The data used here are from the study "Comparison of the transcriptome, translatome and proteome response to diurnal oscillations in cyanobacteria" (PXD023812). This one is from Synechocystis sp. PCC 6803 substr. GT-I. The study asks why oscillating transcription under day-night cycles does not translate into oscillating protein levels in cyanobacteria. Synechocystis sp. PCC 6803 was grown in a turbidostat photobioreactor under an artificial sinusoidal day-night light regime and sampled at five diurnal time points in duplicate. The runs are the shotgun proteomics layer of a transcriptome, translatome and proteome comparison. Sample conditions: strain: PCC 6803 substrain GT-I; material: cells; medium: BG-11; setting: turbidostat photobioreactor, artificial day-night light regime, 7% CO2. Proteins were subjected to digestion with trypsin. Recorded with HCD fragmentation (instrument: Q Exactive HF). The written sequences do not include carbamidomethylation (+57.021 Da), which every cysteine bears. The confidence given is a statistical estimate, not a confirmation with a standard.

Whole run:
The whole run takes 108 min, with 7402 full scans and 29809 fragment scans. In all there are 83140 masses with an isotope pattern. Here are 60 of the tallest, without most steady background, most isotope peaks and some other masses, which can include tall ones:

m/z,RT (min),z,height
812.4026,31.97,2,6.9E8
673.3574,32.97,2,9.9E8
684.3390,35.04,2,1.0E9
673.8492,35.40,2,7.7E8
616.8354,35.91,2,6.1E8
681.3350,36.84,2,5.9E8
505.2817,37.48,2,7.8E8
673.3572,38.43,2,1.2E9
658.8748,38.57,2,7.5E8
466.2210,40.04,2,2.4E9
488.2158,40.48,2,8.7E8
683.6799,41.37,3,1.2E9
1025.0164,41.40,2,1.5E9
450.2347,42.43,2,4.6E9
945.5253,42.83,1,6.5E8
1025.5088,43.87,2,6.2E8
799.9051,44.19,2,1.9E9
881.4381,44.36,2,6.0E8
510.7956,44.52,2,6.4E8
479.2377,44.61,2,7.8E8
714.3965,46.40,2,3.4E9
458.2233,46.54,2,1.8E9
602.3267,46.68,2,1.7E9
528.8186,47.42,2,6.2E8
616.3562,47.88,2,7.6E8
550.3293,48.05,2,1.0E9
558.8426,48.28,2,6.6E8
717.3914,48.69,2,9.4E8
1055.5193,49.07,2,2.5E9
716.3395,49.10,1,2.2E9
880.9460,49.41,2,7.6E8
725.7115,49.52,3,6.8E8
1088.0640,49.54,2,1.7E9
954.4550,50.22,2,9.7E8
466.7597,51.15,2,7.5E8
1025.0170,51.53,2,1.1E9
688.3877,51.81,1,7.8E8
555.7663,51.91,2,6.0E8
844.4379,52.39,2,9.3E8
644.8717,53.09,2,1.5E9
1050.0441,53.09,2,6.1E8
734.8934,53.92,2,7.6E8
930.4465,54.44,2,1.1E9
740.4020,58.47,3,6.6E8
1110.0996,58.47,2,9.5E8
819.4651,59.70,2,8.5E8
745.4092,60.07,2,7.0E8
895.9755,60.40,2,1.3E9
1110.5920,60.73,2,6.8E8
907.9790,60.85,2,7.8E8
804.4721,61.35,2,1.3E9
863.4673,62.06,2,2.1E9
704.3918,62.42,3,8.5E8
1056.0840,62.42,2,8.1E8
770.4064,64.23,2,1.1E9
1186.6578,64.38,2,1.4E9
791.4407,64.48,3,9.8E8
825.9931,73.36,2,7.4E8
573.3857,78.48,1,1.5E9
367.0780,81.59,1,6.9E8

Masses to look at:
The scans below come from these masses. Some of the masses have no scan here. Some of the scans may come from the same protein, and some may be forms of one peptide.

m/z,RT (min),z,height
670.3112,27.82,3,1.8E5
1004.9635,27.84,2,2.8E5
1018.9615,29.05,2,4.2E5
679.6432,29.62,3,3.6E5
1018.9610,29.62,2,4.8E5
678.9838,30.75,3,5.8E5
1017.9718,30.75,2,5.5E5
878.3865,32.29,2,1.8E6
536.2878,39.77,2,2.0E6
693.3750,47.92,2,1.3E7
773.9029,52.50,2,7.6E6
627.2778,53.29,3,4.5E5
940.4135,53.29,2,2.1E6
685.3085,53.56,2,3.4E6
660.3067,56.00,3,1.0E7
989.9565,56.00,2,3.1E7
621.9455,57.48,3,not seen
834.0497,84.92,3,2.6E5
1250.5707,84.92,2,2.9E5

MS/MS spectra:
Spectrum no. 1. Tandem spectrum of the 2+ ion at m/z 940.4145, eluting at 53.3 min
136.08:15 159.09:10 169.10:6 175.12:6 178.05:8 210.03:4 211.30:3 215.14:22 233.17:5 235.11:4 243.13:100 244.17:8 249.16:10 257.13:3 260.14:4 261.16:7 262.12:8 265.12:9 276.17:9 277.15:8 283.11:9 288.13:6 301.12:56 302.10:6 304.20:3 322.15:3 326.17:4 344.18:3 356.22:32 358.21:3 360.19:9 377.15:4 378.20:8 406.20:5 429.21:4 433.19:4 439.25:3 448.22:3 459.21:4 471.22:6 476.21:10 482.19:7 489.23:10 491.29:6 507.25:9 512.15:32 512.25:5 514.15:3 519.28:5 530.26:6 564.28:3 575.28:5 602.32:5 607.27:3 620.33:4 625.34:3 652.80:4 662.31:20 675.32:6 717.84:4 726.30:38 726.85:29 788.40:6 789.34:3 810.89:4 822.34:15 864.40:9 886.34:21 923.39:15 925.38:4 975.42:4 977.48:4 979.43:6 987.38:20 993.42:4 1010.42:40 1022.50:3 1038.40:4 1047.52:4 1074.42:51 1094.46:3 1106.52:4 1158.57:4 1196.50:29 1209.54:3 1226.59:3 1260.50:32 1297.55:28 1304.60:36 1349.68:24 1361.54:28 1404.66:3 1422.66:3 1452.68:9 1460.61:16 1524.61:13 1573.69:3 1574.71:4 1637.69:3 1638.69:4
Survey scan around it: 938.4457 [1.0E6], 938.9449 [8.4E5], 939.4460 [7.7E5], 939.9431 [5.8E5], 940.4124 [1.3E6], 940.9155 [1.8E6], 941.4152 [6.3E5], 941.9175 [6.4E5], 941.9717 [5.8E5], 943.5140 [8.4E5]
Assigned peaks:
y1 +R	175.12
y2 +M(ox)	322.15
y3 +C	482.19
y5 +PF	726.30
y6 +C	886.34
y7 +T	987.38
y8 +S	1074.42
y9 +W	1260.50
y10 +T	1361.54
y11 +Y	1524.61
y12 +I	1637.69
b2 +IE	243.13
b3 +I	356.22
b4 +Y	519.28
b5 +T	620.33
y5-64	662.31
y6-64	822.34
y7-64	923.39
y8-64	1010.42
y9-64	1196.50
y10-64	1297.55
y11-64	1460.61
y12-64	1573.69
b5-18	602.32
b6-18	788.40
a2	215.14
a4	491.29
internal IYT-18	360.19
internal IYT	378.20
internal EIY	406.20
internal TWST	476.21
internal EIYT	507.25
internal IYTW	564.28
imm Y	136.08
imm W	159.09
y12 isotope	1638.69
Possible peptides: {"IEIYTWSTCPFCM(ox)R": "high"}
Source protein: Probable glutaredoxin ssr2061 (ssr2061, P73492)

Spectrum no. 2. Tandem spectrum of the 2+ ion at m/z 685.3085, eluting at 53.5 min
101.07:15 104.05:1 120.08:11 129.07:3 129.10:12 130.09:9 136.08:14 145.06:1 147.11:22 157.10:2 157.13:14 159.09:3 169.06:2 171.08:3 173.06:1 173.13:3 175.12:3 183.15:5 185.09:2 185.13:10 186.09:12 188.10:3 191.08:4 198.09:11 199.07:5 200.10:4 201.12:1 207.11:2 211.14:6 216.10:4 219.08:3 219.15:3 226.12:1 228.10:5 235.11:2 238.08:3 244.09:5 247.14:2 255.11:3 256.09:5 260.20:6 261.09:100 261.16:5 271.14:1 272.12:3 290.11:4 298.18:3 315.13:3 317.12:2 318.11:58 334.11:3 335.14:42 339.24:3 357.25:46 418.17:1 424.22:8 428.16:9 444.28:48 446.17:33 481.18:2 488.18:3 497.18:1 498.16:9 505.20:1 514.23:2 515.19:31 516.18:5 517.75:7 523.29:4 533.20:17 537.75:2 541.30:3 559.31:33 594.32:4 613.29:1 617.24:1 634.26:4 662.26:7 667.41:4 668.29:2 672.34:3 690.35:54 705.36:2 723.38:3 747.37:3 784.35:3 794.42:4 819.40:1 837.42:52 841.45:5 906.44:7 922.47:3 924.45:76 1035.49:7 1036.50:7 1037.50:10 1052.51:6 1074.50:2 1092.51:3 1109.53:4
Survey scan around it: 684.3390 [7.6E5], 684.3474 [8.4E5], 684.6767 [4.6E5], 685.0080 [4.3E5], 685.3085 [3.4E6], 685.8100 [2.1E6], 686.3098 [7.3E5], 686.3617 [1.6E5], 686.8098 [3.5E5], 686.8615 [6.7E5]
Assigned peaks:
y1 +K	147.11
y2 +L	260.20
y3 +P	357.25
y4 +S	444.28
y5 +D	559.31
y6 +M	690.35
y7 +F	837.42
y8 +S	924.45
y9 +Q	1052.51
y10 +G	1109.53
b2 +YN(-nh3)	261.09
b3 +G	318.11
b4 +Q	446.17
b5 +S	533.20
y1-18	129.10
y1-17	130.09
y3-18	339.24
y5-18	541.30
y6-18	672.34
y7-18	819.40
y8-18	906.44
y9-17	1035.49
y9-18^2	517.75
y10-17	1092.51
b4-18	428.16
b5-18	515.19
b6-18	662.26
a3	290.11
a4	418.17
a5	505.20
internal SP-28	157.10
internal PL-28	183.15
internal SP	185.09
internal GQ	186.09
internal QS-28	188.10
internal QS-18	198.09
internal SF-28	207.11
internal PL	211.14
internal QS	216.10
internal SF	235.11
internal SPL	298.18
internal MDS	334.11
internal SFMD	481.18
imm Q	101.07
imm M	104.05
imm F	120.08
imm Y	136.08
Possible peptides: {"YN(-nh3)GQSFMDSPLK": "medium"}
Source protein: RNA-binding protein (slr0193, Q55765), if the peptide is right

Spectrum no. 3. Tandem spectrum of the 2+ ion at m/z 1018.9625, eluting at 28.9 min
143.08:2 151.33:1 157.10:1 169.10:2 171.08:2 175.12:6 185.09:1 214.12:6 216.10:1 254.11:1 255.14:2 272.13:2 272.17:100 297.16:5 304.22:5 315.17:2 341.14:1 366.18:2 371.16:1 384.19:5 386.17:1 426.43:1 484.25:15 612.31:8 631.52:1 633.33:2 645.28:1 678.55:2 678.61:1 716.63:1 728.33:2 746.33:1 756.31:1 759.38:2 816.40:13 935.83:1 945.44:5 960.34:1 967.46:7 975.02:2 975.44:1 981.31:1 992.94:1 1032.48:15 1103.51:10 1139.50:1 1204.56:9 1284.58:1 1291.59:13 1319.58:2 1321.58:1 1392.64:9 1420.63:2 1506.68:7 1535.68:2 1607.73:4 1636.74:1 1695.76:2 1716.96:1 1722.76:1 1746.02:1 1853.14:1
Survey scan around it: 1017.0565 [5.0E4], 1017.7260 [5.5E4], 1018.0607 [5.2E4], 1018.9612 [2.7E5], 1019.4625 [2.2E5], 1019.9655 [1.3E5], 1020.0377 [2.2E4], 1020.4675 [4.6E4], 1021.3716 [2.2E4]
Assigned peaks:
y1 +R	175.12
y2 +P	272.17
y4 +PD	484.25
y5 +Q	612.31
y6 +F	759.38
y7 +G	816.40
y8 +E	945.44
y9 +S	1032.48
y10 +A	1103.51
y11 +T	1204.56
y12 +S	1291.59
y13 +T	1392.64
y14 +N	1506.68
y15 +T	1607.73
y16 +S(fo)	1722.76
b2 +AA	143.08
b3 +A	214.12
b4 +T	315.17
b7 +S(fo)TN	645.28
b8 +T	746.33
y2-17	255.14
b4-18	297.16
b8-18	728.33
internal TN	216.10
internal QPD	341.14
Possible peptides: {"AAATS(fo)TNTSTASEGFQPDPR": "low", "AAATST(fo)NTSTASEGFQPDPR": "very low"}
Same sequence; the site is what is uncertain.
Source protein: RNA-binding protein (slr0193, Q55765)

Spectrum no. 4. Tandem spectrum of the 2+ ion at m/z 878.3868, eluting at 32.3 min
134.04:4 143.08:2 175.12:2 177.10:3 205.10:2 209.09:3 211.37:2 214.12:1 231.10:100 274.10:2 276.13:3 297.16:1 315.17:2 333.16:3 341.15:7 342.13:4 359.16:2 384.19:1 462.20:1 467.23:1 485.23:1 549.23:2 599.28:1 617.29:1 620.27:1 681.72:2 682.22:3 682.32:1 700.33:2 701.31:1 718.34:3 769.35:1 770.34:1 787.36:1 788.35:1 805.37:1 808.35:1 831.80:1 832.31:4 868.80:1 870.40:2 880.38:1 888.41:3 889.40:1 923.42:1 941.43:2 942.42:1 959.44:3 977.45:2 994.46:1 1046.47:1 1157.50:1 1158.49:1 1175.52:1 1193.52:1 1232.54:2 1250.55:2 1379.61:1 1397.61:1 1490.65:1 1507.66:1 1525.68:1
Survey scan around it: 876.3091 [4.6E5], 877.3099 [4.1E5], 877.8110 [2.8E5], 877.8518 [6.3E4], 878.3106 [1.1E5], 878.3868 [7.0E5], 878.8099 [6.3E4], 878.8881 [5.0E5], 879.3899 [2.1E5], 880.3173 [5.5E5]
Assigned peaks:
y1 +D	134.04
y2 +P	231.10
y3 +Q	359.16
b2 +AA	143.08
b3 +A	214.12
b4 +T	315.17
b7 +STN	617.29
b8 +T	718.34
b9 +S	805.37
b11 +TA	977.45
b13 +SE	1193.52
b14 +G	1250.55
b15 +F	1397.61
b16 +Q	1525.68
y3-18	341.15
y3-17	342.13
b4-18	297.16
b5-18	384.19
b6-18	485.23
b7-18	599.28
b8-18	700.33
b8-17	701.31
b9-18	787.36
b9-17	788.35
b10-18	888.41
b11-18	959.44
b12-18	1046.47
b13-18	1175.52
b14-18	1232.54
b15-18	1379.61
b16-18	1507.66
internal GF-28	177.10
internal GF	205.10
internal SEG	274.10
internal FQ	276.13
internal GFQ	333.16
internal EGFQ	462.20
Possible peptides: {"AAATSTNTSTASEGFQPD": "high"}
Source protein: RNA-binding protein (slr0193, Q55765)

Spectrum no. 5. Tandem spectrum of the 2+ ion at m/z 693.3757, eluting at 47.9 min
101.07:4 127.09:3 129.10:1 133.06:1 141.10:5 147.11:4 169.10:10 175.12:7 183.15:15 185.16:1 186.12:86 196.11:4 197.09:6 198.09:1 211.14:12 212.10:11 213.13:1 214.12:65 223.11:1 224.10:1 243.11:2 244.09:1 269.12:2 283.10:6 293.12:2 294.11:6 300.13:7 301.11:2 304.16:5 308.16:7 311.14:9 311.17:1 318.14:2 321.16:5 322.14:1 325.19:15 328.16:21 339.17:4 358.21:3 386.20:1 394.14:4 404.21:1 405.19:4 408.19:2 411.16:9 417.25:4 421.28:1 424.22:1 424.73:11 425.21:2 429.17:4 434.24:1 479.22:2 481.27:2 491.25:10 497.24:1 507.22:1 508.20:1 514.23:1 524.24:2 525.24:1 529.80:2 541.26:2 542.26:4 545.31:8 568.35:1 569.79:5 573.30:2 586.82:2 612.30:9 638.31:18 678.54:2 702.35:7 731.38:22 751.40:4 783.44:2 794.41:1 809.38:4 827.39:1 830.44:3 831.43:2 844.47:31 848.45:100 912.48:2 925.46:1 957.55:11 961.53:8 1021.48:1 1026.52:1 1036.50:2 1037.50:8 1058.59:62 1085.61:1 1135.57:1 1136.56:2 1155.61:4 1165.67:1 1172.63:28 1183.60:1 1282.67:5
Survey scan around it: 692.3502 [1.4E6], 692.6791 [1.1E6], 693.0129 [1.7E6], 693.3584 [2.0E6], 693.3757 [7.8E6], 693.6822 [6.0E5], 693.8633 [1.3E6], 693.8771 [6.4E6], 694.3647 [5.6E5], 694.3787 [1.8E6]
Assigned peaks:
y1 +K	147.11
y3 +QE	404.21
y4 +S	491.25
y5 +F	638.31
y6 +I	751.40
y7 +P	848.45
y7^2	424.73
y8 +L	961.53
y8^2	481.27
y9 +P	1058.59
y9^2	529.80
y10 +N	1172.63
y10^2	586.82
b2 +NV	214.12
b3 +N	328.16
y1-18	129.10
y3-18	386.20
y7-18	830.44
y7-17	831.43
y10-17	1155.61
b2-18	196.11
b2-17	197.09
b3-17	311.14
b4-17	408.19
a2	186.12
internal PL-28	183.15
internal PL	211.14
internal NP	212.10
internal VNP	311.17
internal NPL	325.19
internal PIF	358.21
internal PLPI	421.28
internal PLPIF	568.35
internal PIFSQ	573.30
internal PIFSQE	702.35
imm Q	101.07
Possible peptides: {"NVNPLPIFSQEK": "high"}
Source protein: Slr0650 protein (slr0650, Q55730)

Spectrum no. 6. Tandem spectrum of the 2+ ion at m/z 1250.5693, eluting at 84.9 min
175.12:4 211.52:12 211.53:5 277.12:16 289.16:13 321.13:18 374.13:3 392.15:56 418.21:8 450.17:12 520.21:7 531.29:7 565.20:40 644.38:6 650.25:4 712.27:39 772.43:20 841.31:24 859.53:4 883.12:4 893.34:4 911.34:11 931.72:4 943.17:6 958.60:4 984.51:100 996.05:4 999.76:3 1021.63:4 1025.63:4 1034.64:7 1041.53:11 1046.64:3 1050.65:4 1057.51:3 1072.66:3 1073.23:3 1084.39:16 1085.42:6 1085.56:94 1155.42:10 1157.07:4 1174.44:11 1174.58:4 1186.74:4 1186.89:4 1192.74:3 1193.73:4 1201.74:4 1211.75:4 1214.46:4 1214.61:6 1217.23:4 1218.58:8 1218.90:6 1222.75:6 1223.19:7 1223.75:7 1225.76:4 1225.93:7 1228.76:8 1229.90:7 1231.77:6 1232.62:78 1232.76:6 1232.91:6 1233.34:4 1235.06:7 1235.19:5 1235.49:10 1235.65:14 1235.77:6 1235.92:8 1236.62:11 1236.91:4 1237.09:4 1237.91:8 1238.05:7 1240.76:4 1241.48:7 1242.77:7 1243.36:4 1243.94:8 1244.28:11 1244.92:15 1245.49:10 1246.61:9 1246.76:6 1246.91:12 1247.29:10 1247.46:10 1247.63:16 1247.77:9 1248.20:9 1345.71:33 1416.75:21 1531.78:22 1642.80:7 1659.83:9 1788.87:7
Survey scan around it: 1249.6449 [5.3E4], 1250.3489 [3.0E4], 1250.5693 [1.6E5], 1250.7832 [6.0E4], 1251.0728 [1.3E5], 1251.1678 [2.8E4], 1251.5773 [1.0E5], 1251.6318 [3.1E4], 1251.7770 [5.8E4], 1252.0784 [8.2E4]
Assigned peaks:
y1 +R	175.12
y2 +N	289.16
y3 +E	418.21
y4 +L	531.29
y5 +L	644.38
y6 +Q	772.43
y8 +PD	984.51
y9 +T	1085.56
y10 +F	1232.62
y11 +L	1345.71
y12 +A	1416.75
y13 +D	1531.78
y14 +Q	1659.83
y15 +E	1788.87
b2 +(ac)-MF	321.13
b3 +E	450.17
b4 +D	565.20
b5 +F	712.27
b6 +E	841.31
b8 +QD	1084.39
b9 +A	1155.42
y10-18	1214.61
y14-17	1642.80
internal FE	277.12
internal FED-18	374.13
internal FED	392.15
internal DFEQ	520.21
Possible peptides: {"(ac)-MFEDFEQDALFTPDQLLENR": "high"}
Source protein: Slr0650 protein (slr0650, Q55730)

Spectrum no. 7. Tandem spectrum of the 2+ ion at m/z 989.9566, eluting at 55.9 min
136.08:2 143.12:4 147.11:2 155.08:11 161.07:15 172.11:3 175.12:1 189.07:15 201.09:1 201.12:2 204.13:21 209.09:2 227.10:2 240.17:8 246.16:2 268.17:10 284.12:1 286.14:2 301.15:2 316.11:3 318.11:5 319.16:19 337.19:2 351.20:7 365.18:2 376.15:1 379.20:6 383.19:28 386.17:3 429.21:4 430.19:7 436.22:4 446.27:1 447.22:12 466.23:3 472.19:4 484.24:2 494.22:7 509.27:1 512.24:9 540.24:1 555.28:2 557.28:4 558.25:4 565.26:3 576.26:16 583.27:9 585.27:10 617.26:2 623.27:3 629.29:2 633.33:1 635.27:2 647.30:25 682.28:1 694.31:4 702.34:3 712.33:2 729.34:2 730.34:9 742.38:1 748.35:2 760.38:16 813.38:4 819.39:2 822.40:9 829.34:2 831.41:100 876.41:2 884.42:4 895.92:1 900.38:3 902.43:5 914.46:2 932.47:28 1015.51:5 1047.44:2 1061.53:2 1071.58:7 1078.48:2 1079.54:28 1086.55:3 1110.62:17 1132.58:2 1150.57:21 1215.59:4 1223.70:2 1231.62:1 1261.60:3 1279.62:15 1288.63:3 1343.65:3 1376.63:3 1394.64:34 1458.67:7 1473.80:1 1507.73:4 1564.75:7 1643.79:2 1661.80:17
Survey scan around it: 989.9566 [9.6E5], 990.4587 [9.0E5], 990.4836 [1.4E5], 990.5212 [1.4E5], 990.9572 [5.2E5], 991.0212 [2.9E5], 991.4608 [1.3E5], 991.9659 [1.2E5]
Assigned peaks:
y1 +K	147.11
y2 +G	204.13
y3 +N(deam)	319.16
y4 +Q	447.22
y5 +E	576.26
y6 +A	647.30
y7 +L	760.38
y9 +TA	932.47
y10 +F	1079.54
y11 +A	1150.57
y12 +E	1279.62
y13 +D	1394.64
y14 +I	1507.73
y15 +G	1564.75
y16 +P	1661.80
y17^2 +E	895.92
b2 +GM	189.07
b3 +E	318.11
b5 +PG	472.19
b6 +I	585.27
b8 +DE	829.34
b9 +A	900.38
b10 +F	1047.44
y3-18	301.15
y4-18	429.21
y4-17	430.19
y5-18	558.25
y6-18	629.29
y7-18	742.38
y9-18	914.46
y10-18	1061.53
y12-18	1261.60
y13-18	1376.63
y16-18	1643.79
y16-18^2	822.40
b7-18	682.28
a2	161.07
a6	557.28
internal PG	155.08
internal EA	201.09
internal EP-18	209.09
internal EP	227.10
internal PGI	268.17
internal EPG	284.12
internal GID	286.14
internal DEA	316.11
internal PGID	383.19
internal PGIDE	512.24
internal PGIDEA	583.27
Possible peptides: {"GMEPGIDEAFTALAEQN(deam)GK": "high"}
Source protein: Ferredoxin--NADP reductase (petH, Q55318)

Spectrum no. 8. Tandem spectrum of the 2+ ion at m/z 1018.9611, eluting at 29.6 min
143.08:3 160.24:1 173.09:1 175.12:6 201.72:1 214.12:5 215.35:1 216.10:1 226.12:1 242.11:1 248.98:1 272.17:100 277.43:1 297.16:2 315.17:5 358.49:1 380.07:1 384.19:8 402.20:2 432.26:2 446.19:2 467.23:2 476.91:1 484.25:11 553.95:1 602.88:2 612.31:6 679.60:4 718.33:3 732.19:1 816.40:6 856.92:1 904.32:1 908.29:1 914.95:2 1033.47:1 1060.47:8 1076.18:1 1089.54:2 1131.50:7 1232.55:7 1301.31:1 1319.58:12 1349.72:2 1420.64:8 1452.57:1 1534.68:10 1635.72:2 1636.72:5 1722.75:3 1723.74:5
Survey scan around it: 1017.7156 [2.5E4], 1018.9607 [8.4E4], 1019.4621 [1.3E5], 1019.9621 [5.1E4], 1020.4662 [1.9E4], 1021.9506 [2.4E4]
Against scan 4, this peptide measures about 281.15 Da heavier. Shared peaks include scan 4's b2, b3, b4 and b8.
Assigned peaks:
y1 +R	175.12
y2 +P	272.17
y4 +PD	484.25
y5 +Q	612.31
y7 +GF	816.40
y9 +S(fo)E	1060.47
y10 +A	1131.50
y11 +T	1232.55
y12 +S	1319.58
y13 +T	1420.64
y14 +N	1534.68
y15 +T	1635.72
y16 +S	1722.75
b2 +AA	143.08
b3 +A	214.12
b4 +T	315.17
b5 +S	402.20
b8 +TNT	718.33
y4-17	467.23
b4-18	297.16
b5-18	384.19
internal AT	173.09
internal TN	216.10
internal QP	226.12
y16 isotope	1723.74
Possible peptides: {"AAATSTNTSTAS(fo)EGFQPDPR": "fairly high"}
Source protein: RNA-binding protein (slr0193, Q55765)

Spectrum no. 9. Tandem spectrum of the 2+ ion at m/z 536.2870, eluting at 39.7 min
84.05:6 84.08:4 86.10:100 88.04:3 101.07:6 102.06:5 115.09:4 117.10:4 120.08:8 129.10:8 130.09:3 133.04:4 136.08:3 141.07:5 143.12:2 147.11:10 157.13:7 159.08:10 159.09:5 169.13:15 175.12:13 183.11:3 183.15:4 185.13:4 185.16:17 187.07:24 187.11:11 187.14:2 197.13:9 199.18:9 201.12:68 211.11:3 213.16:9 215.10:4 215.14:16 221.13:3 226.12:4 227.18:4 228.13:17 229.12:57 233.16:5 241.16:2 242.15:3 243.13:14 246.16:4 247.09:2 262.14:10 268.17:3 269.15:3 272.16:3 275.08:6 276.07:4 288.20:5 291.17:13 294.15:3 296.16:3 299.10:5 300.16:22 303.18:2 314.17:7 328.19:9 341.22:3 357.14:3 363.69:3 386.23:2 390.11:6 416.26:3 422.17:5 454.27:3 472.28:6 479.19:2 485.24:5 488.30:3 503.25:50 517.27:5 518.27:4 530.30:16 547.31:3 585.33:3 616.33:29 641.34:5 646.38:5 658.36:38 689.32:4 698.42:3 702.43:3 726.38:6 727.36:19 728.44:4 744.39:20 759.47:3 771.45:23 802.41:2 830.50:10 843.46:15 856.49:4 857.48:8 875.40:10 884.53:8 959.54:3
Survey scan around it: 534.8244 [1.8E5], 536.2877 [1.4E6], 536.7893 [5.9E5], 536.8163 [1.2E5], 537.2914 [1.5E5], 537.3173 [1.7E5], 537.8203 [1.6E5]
Assigned peaks:
y1 +K	147.11
y3 +GS	291.17
y5 +PD	503.25
y6 +L	616.33
y7 +Q	744.39
y8 +V	843.46
b2 +DL	229.12
b3 +V	328.19
y1-18	129.10
y1-17	130.09
y5-18	485.24
y6-17^2	300.16
y7-18	726.38
y7-17	727.36
y7-18^2	363.69
b2-18	211.11
a1	88.04
a2	201.12
internal LV-28	185.16
internal LV	213.16
internal VQ	228.13
internal QL	242.15
internal LVQ	341.22
internal PDGS	357.14
imm Q-17	84.05
imm K-17	84.08
imm L/I	86.10
imm Q	101.07
Possible peptides: {"DLVQLPDGSK": "high"}
Source protein: Slr0650 protein (slr0650, Q55730)

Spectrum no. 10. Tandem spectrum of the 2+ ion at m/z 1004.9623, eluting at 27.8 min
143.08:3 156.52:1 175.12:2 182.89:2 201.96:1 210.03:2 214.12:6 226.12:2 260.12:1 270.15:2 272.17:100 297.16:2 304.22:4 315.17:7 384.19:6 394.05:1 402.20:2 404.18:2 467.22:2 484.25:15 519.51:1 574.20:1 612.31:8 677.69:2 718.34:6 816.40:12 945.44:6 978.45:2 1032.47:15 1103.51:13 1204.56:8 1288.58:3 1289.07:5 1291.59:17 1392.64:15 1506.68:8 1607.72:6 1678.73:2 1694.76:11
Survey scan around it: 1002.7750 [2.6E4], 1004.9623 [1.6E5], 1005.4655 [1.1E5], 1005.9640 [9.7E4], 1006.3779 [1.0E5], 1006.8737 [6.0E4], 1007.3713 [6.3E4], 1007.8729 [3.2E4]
Compared with scan 8, this peptide measures about 28.00 Da lighter. Recurring here: scan 8's b4, b5, b8, y1, y2, y4, y5 and y7. Moved by the same mass: scan 8's y9 to 1032.47, y10 to 1103.51, y11 to 1204.56, y12 to 1291.59, y13 to 1392.64.
Assigned peaks:
y1 +R	175.12
y2 +P	272.17
y4 +PD	484.25
y5 +Q	612.31
y7 +GF	816.40
y8 +E	945.44
y9 +S	1032.47
y10 +A	1103.51
y11 +T	1204.56
y12 +S	1291.59
y13 +T	1392.64
y14 +N	1506.68
y15 +T	1607.72
y16 +S	1694.76
b2 +AA	143.08
b3 +A	214.12
b4 +T	315.17
b5 +S	402.20
b8 +TNT	718.34
y4-17	467.22
b4-18	297.16
b5-18	384.19
internal QP	226.12
internal ATS	260.12
internal TSTN	404.18
Possible peptides: {"AAATSTNTSTASEGFQPDPR": "high"}
Source protein: RNA-binding protein (slr0193, Q55765)

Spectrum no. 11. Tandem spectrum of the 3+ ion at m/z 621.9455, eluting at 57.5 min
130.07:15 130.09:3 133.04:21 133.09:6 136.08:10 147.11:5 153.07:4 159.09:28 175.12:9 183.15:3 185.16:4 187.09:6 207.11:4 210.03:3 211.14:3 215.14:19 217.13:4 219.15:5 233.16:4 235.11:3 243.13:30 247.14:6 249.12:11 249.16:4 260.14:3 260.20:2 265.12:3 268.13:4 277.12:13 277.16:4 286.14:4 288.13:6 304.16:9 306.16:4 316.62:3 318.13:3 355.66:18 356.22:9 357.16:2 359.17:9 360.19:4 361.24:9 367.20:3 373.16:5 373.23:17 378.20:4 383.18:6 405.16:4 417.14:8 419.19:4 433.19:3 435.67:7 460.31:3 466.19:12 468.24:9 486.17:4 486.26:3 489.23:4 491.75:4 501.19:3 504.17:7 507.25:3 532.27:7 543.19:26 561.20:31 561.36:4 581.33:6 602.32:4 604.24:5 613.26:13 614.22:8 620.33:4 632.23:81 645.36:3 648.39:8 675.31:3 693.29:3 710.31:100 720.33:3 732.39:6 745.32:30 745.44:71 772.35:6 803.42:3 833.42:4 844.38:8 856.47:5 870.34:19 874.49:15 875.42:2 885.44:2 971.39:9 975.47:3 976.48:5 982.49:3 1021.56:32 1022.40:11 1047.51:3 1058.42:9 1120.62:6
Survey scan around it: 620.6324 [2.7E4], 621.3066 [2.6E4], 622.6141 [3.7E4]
Against scan 1, this peptide measures about 16.00 Da lighter. Recurring here: that scan's b2, b3, b5 and y1. Shifted by that mass: that scan's y2 to 306.16, y3 to 466.19, y5 to 710.31, y6 to 870.34, y7 to 971.39.
Assigned peaks:
y1 +R	175.12
y2 +M	306.16
y3 +C	466.19
y4 +F	613.26
y5 +P	710.31
y5^2	355.66
y6 +C	870.34
y6^2	435.67
y7 +T	971.39
y8 +S	1058.42
b2 +IE	243.13
b3 +I	356.22
b5 +YT	620.33
y5-17	693.29
b5-18	602.32
b7-18	875.42
b8-18	976.48
a2	215.14
internal IYT-18	360.19
internal IYT	378.20
internal CPF	405.16
internal EIYT	507.25
imm C(cam)	133.04
imm Y	136.08
imm W	159.09
Possible peptides: {"IEIYTWSTCPFCMR": "high"}
Source protein: Probable glutaredoxin ssr2061 (ssr2061, P73492)

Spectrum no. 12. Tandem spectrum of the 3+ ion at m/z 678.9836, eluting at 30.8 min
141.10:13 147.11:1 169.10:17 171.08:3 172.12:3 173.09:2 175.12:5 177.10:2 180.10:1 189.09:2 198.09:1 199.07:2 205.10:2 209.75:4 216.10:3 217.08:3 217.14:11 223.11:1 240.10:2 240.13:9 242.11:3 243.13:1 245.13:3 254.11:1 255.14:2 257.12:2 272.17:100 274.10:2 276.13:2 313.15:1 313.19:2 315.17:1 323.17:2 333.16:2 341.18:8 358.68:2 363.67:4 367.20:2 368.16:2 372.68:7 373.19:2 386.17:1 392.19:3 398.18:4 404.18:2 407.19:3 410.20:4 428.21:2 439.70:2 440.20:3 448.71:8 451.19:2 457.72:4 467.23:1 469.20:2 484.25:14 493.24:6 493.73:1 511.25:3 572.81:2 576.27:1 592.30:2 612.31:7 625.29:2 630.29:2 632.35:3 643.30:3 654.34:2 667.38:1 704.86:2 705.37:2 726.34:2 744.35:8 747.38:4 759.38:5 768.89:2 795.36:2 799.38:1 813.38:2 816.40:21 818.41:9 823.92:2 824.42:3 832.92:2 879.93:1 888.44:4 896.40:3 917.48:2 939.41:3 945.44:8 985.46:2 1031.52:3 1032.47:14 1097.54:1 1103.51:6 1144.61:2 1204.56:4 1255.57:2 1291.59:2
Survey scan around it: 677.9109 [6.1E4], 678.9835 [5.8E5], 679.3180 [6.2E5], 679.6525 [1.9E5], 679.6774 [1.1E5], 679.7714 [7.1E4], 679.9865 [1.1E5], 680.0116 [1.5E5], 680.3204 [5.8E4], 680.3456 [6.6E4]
Relative to scan 10, the neutral mass is about 26.02 Da heavier. Recurring here: that scan's y4, y5, y7, y8, y9, y10, y11 and y12. Moved by the same mass: scan 10's b2 to 169.10, b3 to 240.13, b4 to 341.18, b5 to 428.21, b8 to 744.35.
Assigned peaks:
y1 +R	175.12
y2 +P	272.17
y4 +PD	484.25
y5 +Q	612.31
y6 +F	759.38
y7 +G	816.40
y8 +E	945.44
y9 +S	1032.47
y10 +A	1103.51
y11 +T	1204.56
y12 +S	1291.59
b2 +(+26)-AA	169.10
b3 +A	240.13
b4 +T	341.18
b5 +S	428.21
b7 +TN	643.30
b8 +T	744.35
y2-17	255.14
y4-17	467.23
y7-17	799.38
y15-18^2	795.36
b4-18	323.17
b5-18	410.20
b6-18	511.25
b7-18	625.29
b8-18	726.34
b9-18	813.38
b11-18	985.46
a2	141.10
a4	313.19
internal TS-18	171.08
internal AT	173.09
internal GF-28	177.10
internal TS	189.09
internal TN-18	198.09
internal SE-18	199.07
internal GF	205.10
internal TN	216.10
internal SE	217.08
internal SEG	274.10
internal FQ	276.13
internal GFQ	333.16
internal FQP	373.19
internal TSTN	404.18
Possible peptides: {"(+26)-AAATSTNTSTASEGFQPDPR": "fairly high"}
Source protein: RNA-binding protein (slr0193, Q55765)

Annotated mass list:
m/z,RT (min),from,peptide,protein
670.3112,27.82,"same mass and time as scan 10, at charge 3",AAATSTNTSTASEGFQPDPR,RNA-binding protein (Q55765)
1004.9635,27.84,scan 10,AAATSTNTSTASEGFQPDPR,RNA-binding protein (Q55765)
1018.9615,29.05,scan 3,AAATS(fo)TNTSTASEGFQPDPR (site uncertain),RNA-binding protein (Q55765)
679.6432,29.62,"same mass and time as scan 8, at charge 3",AAATSTNTSTAS(fo)EGFQPDPR,RNA-binding protein (Q55765)
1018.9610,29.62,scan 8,AAATSTNTSTAS(fo)EGFQPDPR,RNA-binding protein (Q55765)
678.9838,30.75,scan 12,(+26)-AAATSTNTSTASEGFQPDPR,RNA-binding protein (Q55765)
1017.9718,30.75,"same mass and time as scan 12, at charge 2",(+26)-AAATSTNTSTASEGFQPDPR,RNA-binding protein (Q55765)
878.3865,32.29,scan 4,AAATSTNTSTASEGFQPD,RNA-binding protein (Q55765)
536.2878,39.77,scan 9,DLVQLPDGSK,Slr0650 protein (Q55730)
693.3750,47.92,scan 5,NVNPLPIFSQEK,Slr0650 protein (Q55730)
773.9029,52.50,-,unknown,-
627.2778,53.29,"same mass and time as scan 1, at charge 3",IEIYTWSTCPFCM(ox)R,ssr2061
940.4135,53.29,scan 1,IEIYTWSTCPFCM(ox)R,ssr2061
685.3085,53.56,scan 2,YN(-nh3)GQSFMDSPLK (uncertain),"RNA-binding protein (Q55765), if the peptide is right"
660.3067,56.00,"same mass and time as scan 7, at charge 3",GMEPGIDEAFTALAEQN(deam)GK,petH
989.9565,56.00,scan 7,GMEPGIDEAFTALAEQN(deam)GK,petH
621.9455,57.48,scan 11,IEIYTWSTCPFCMR,ssr2061
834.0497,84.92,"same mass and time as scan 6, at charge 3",(ac)-MFEDFEQDALFTPDQLLENR,Slr0650 protein (Q55730)
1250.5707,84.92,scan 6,(ac)-MFEDFEQDALFTPDQLLENR,Slr0650 protein (Q55730)

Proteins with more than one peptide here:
- Scans 3, 4, 8, 10 and 12: 2 peptides of RNA-binding protein (slr0193, Q55765). These scans cover residues 116-135 of its 151 residues. Scan 2 may belong here too.
- Scans 5, 6 and 9: 3 peptides of Slr0650 protein (slr0650, Q55730). These scans cover residues 1-20, 92-101 and 188-199 of its 201 residues.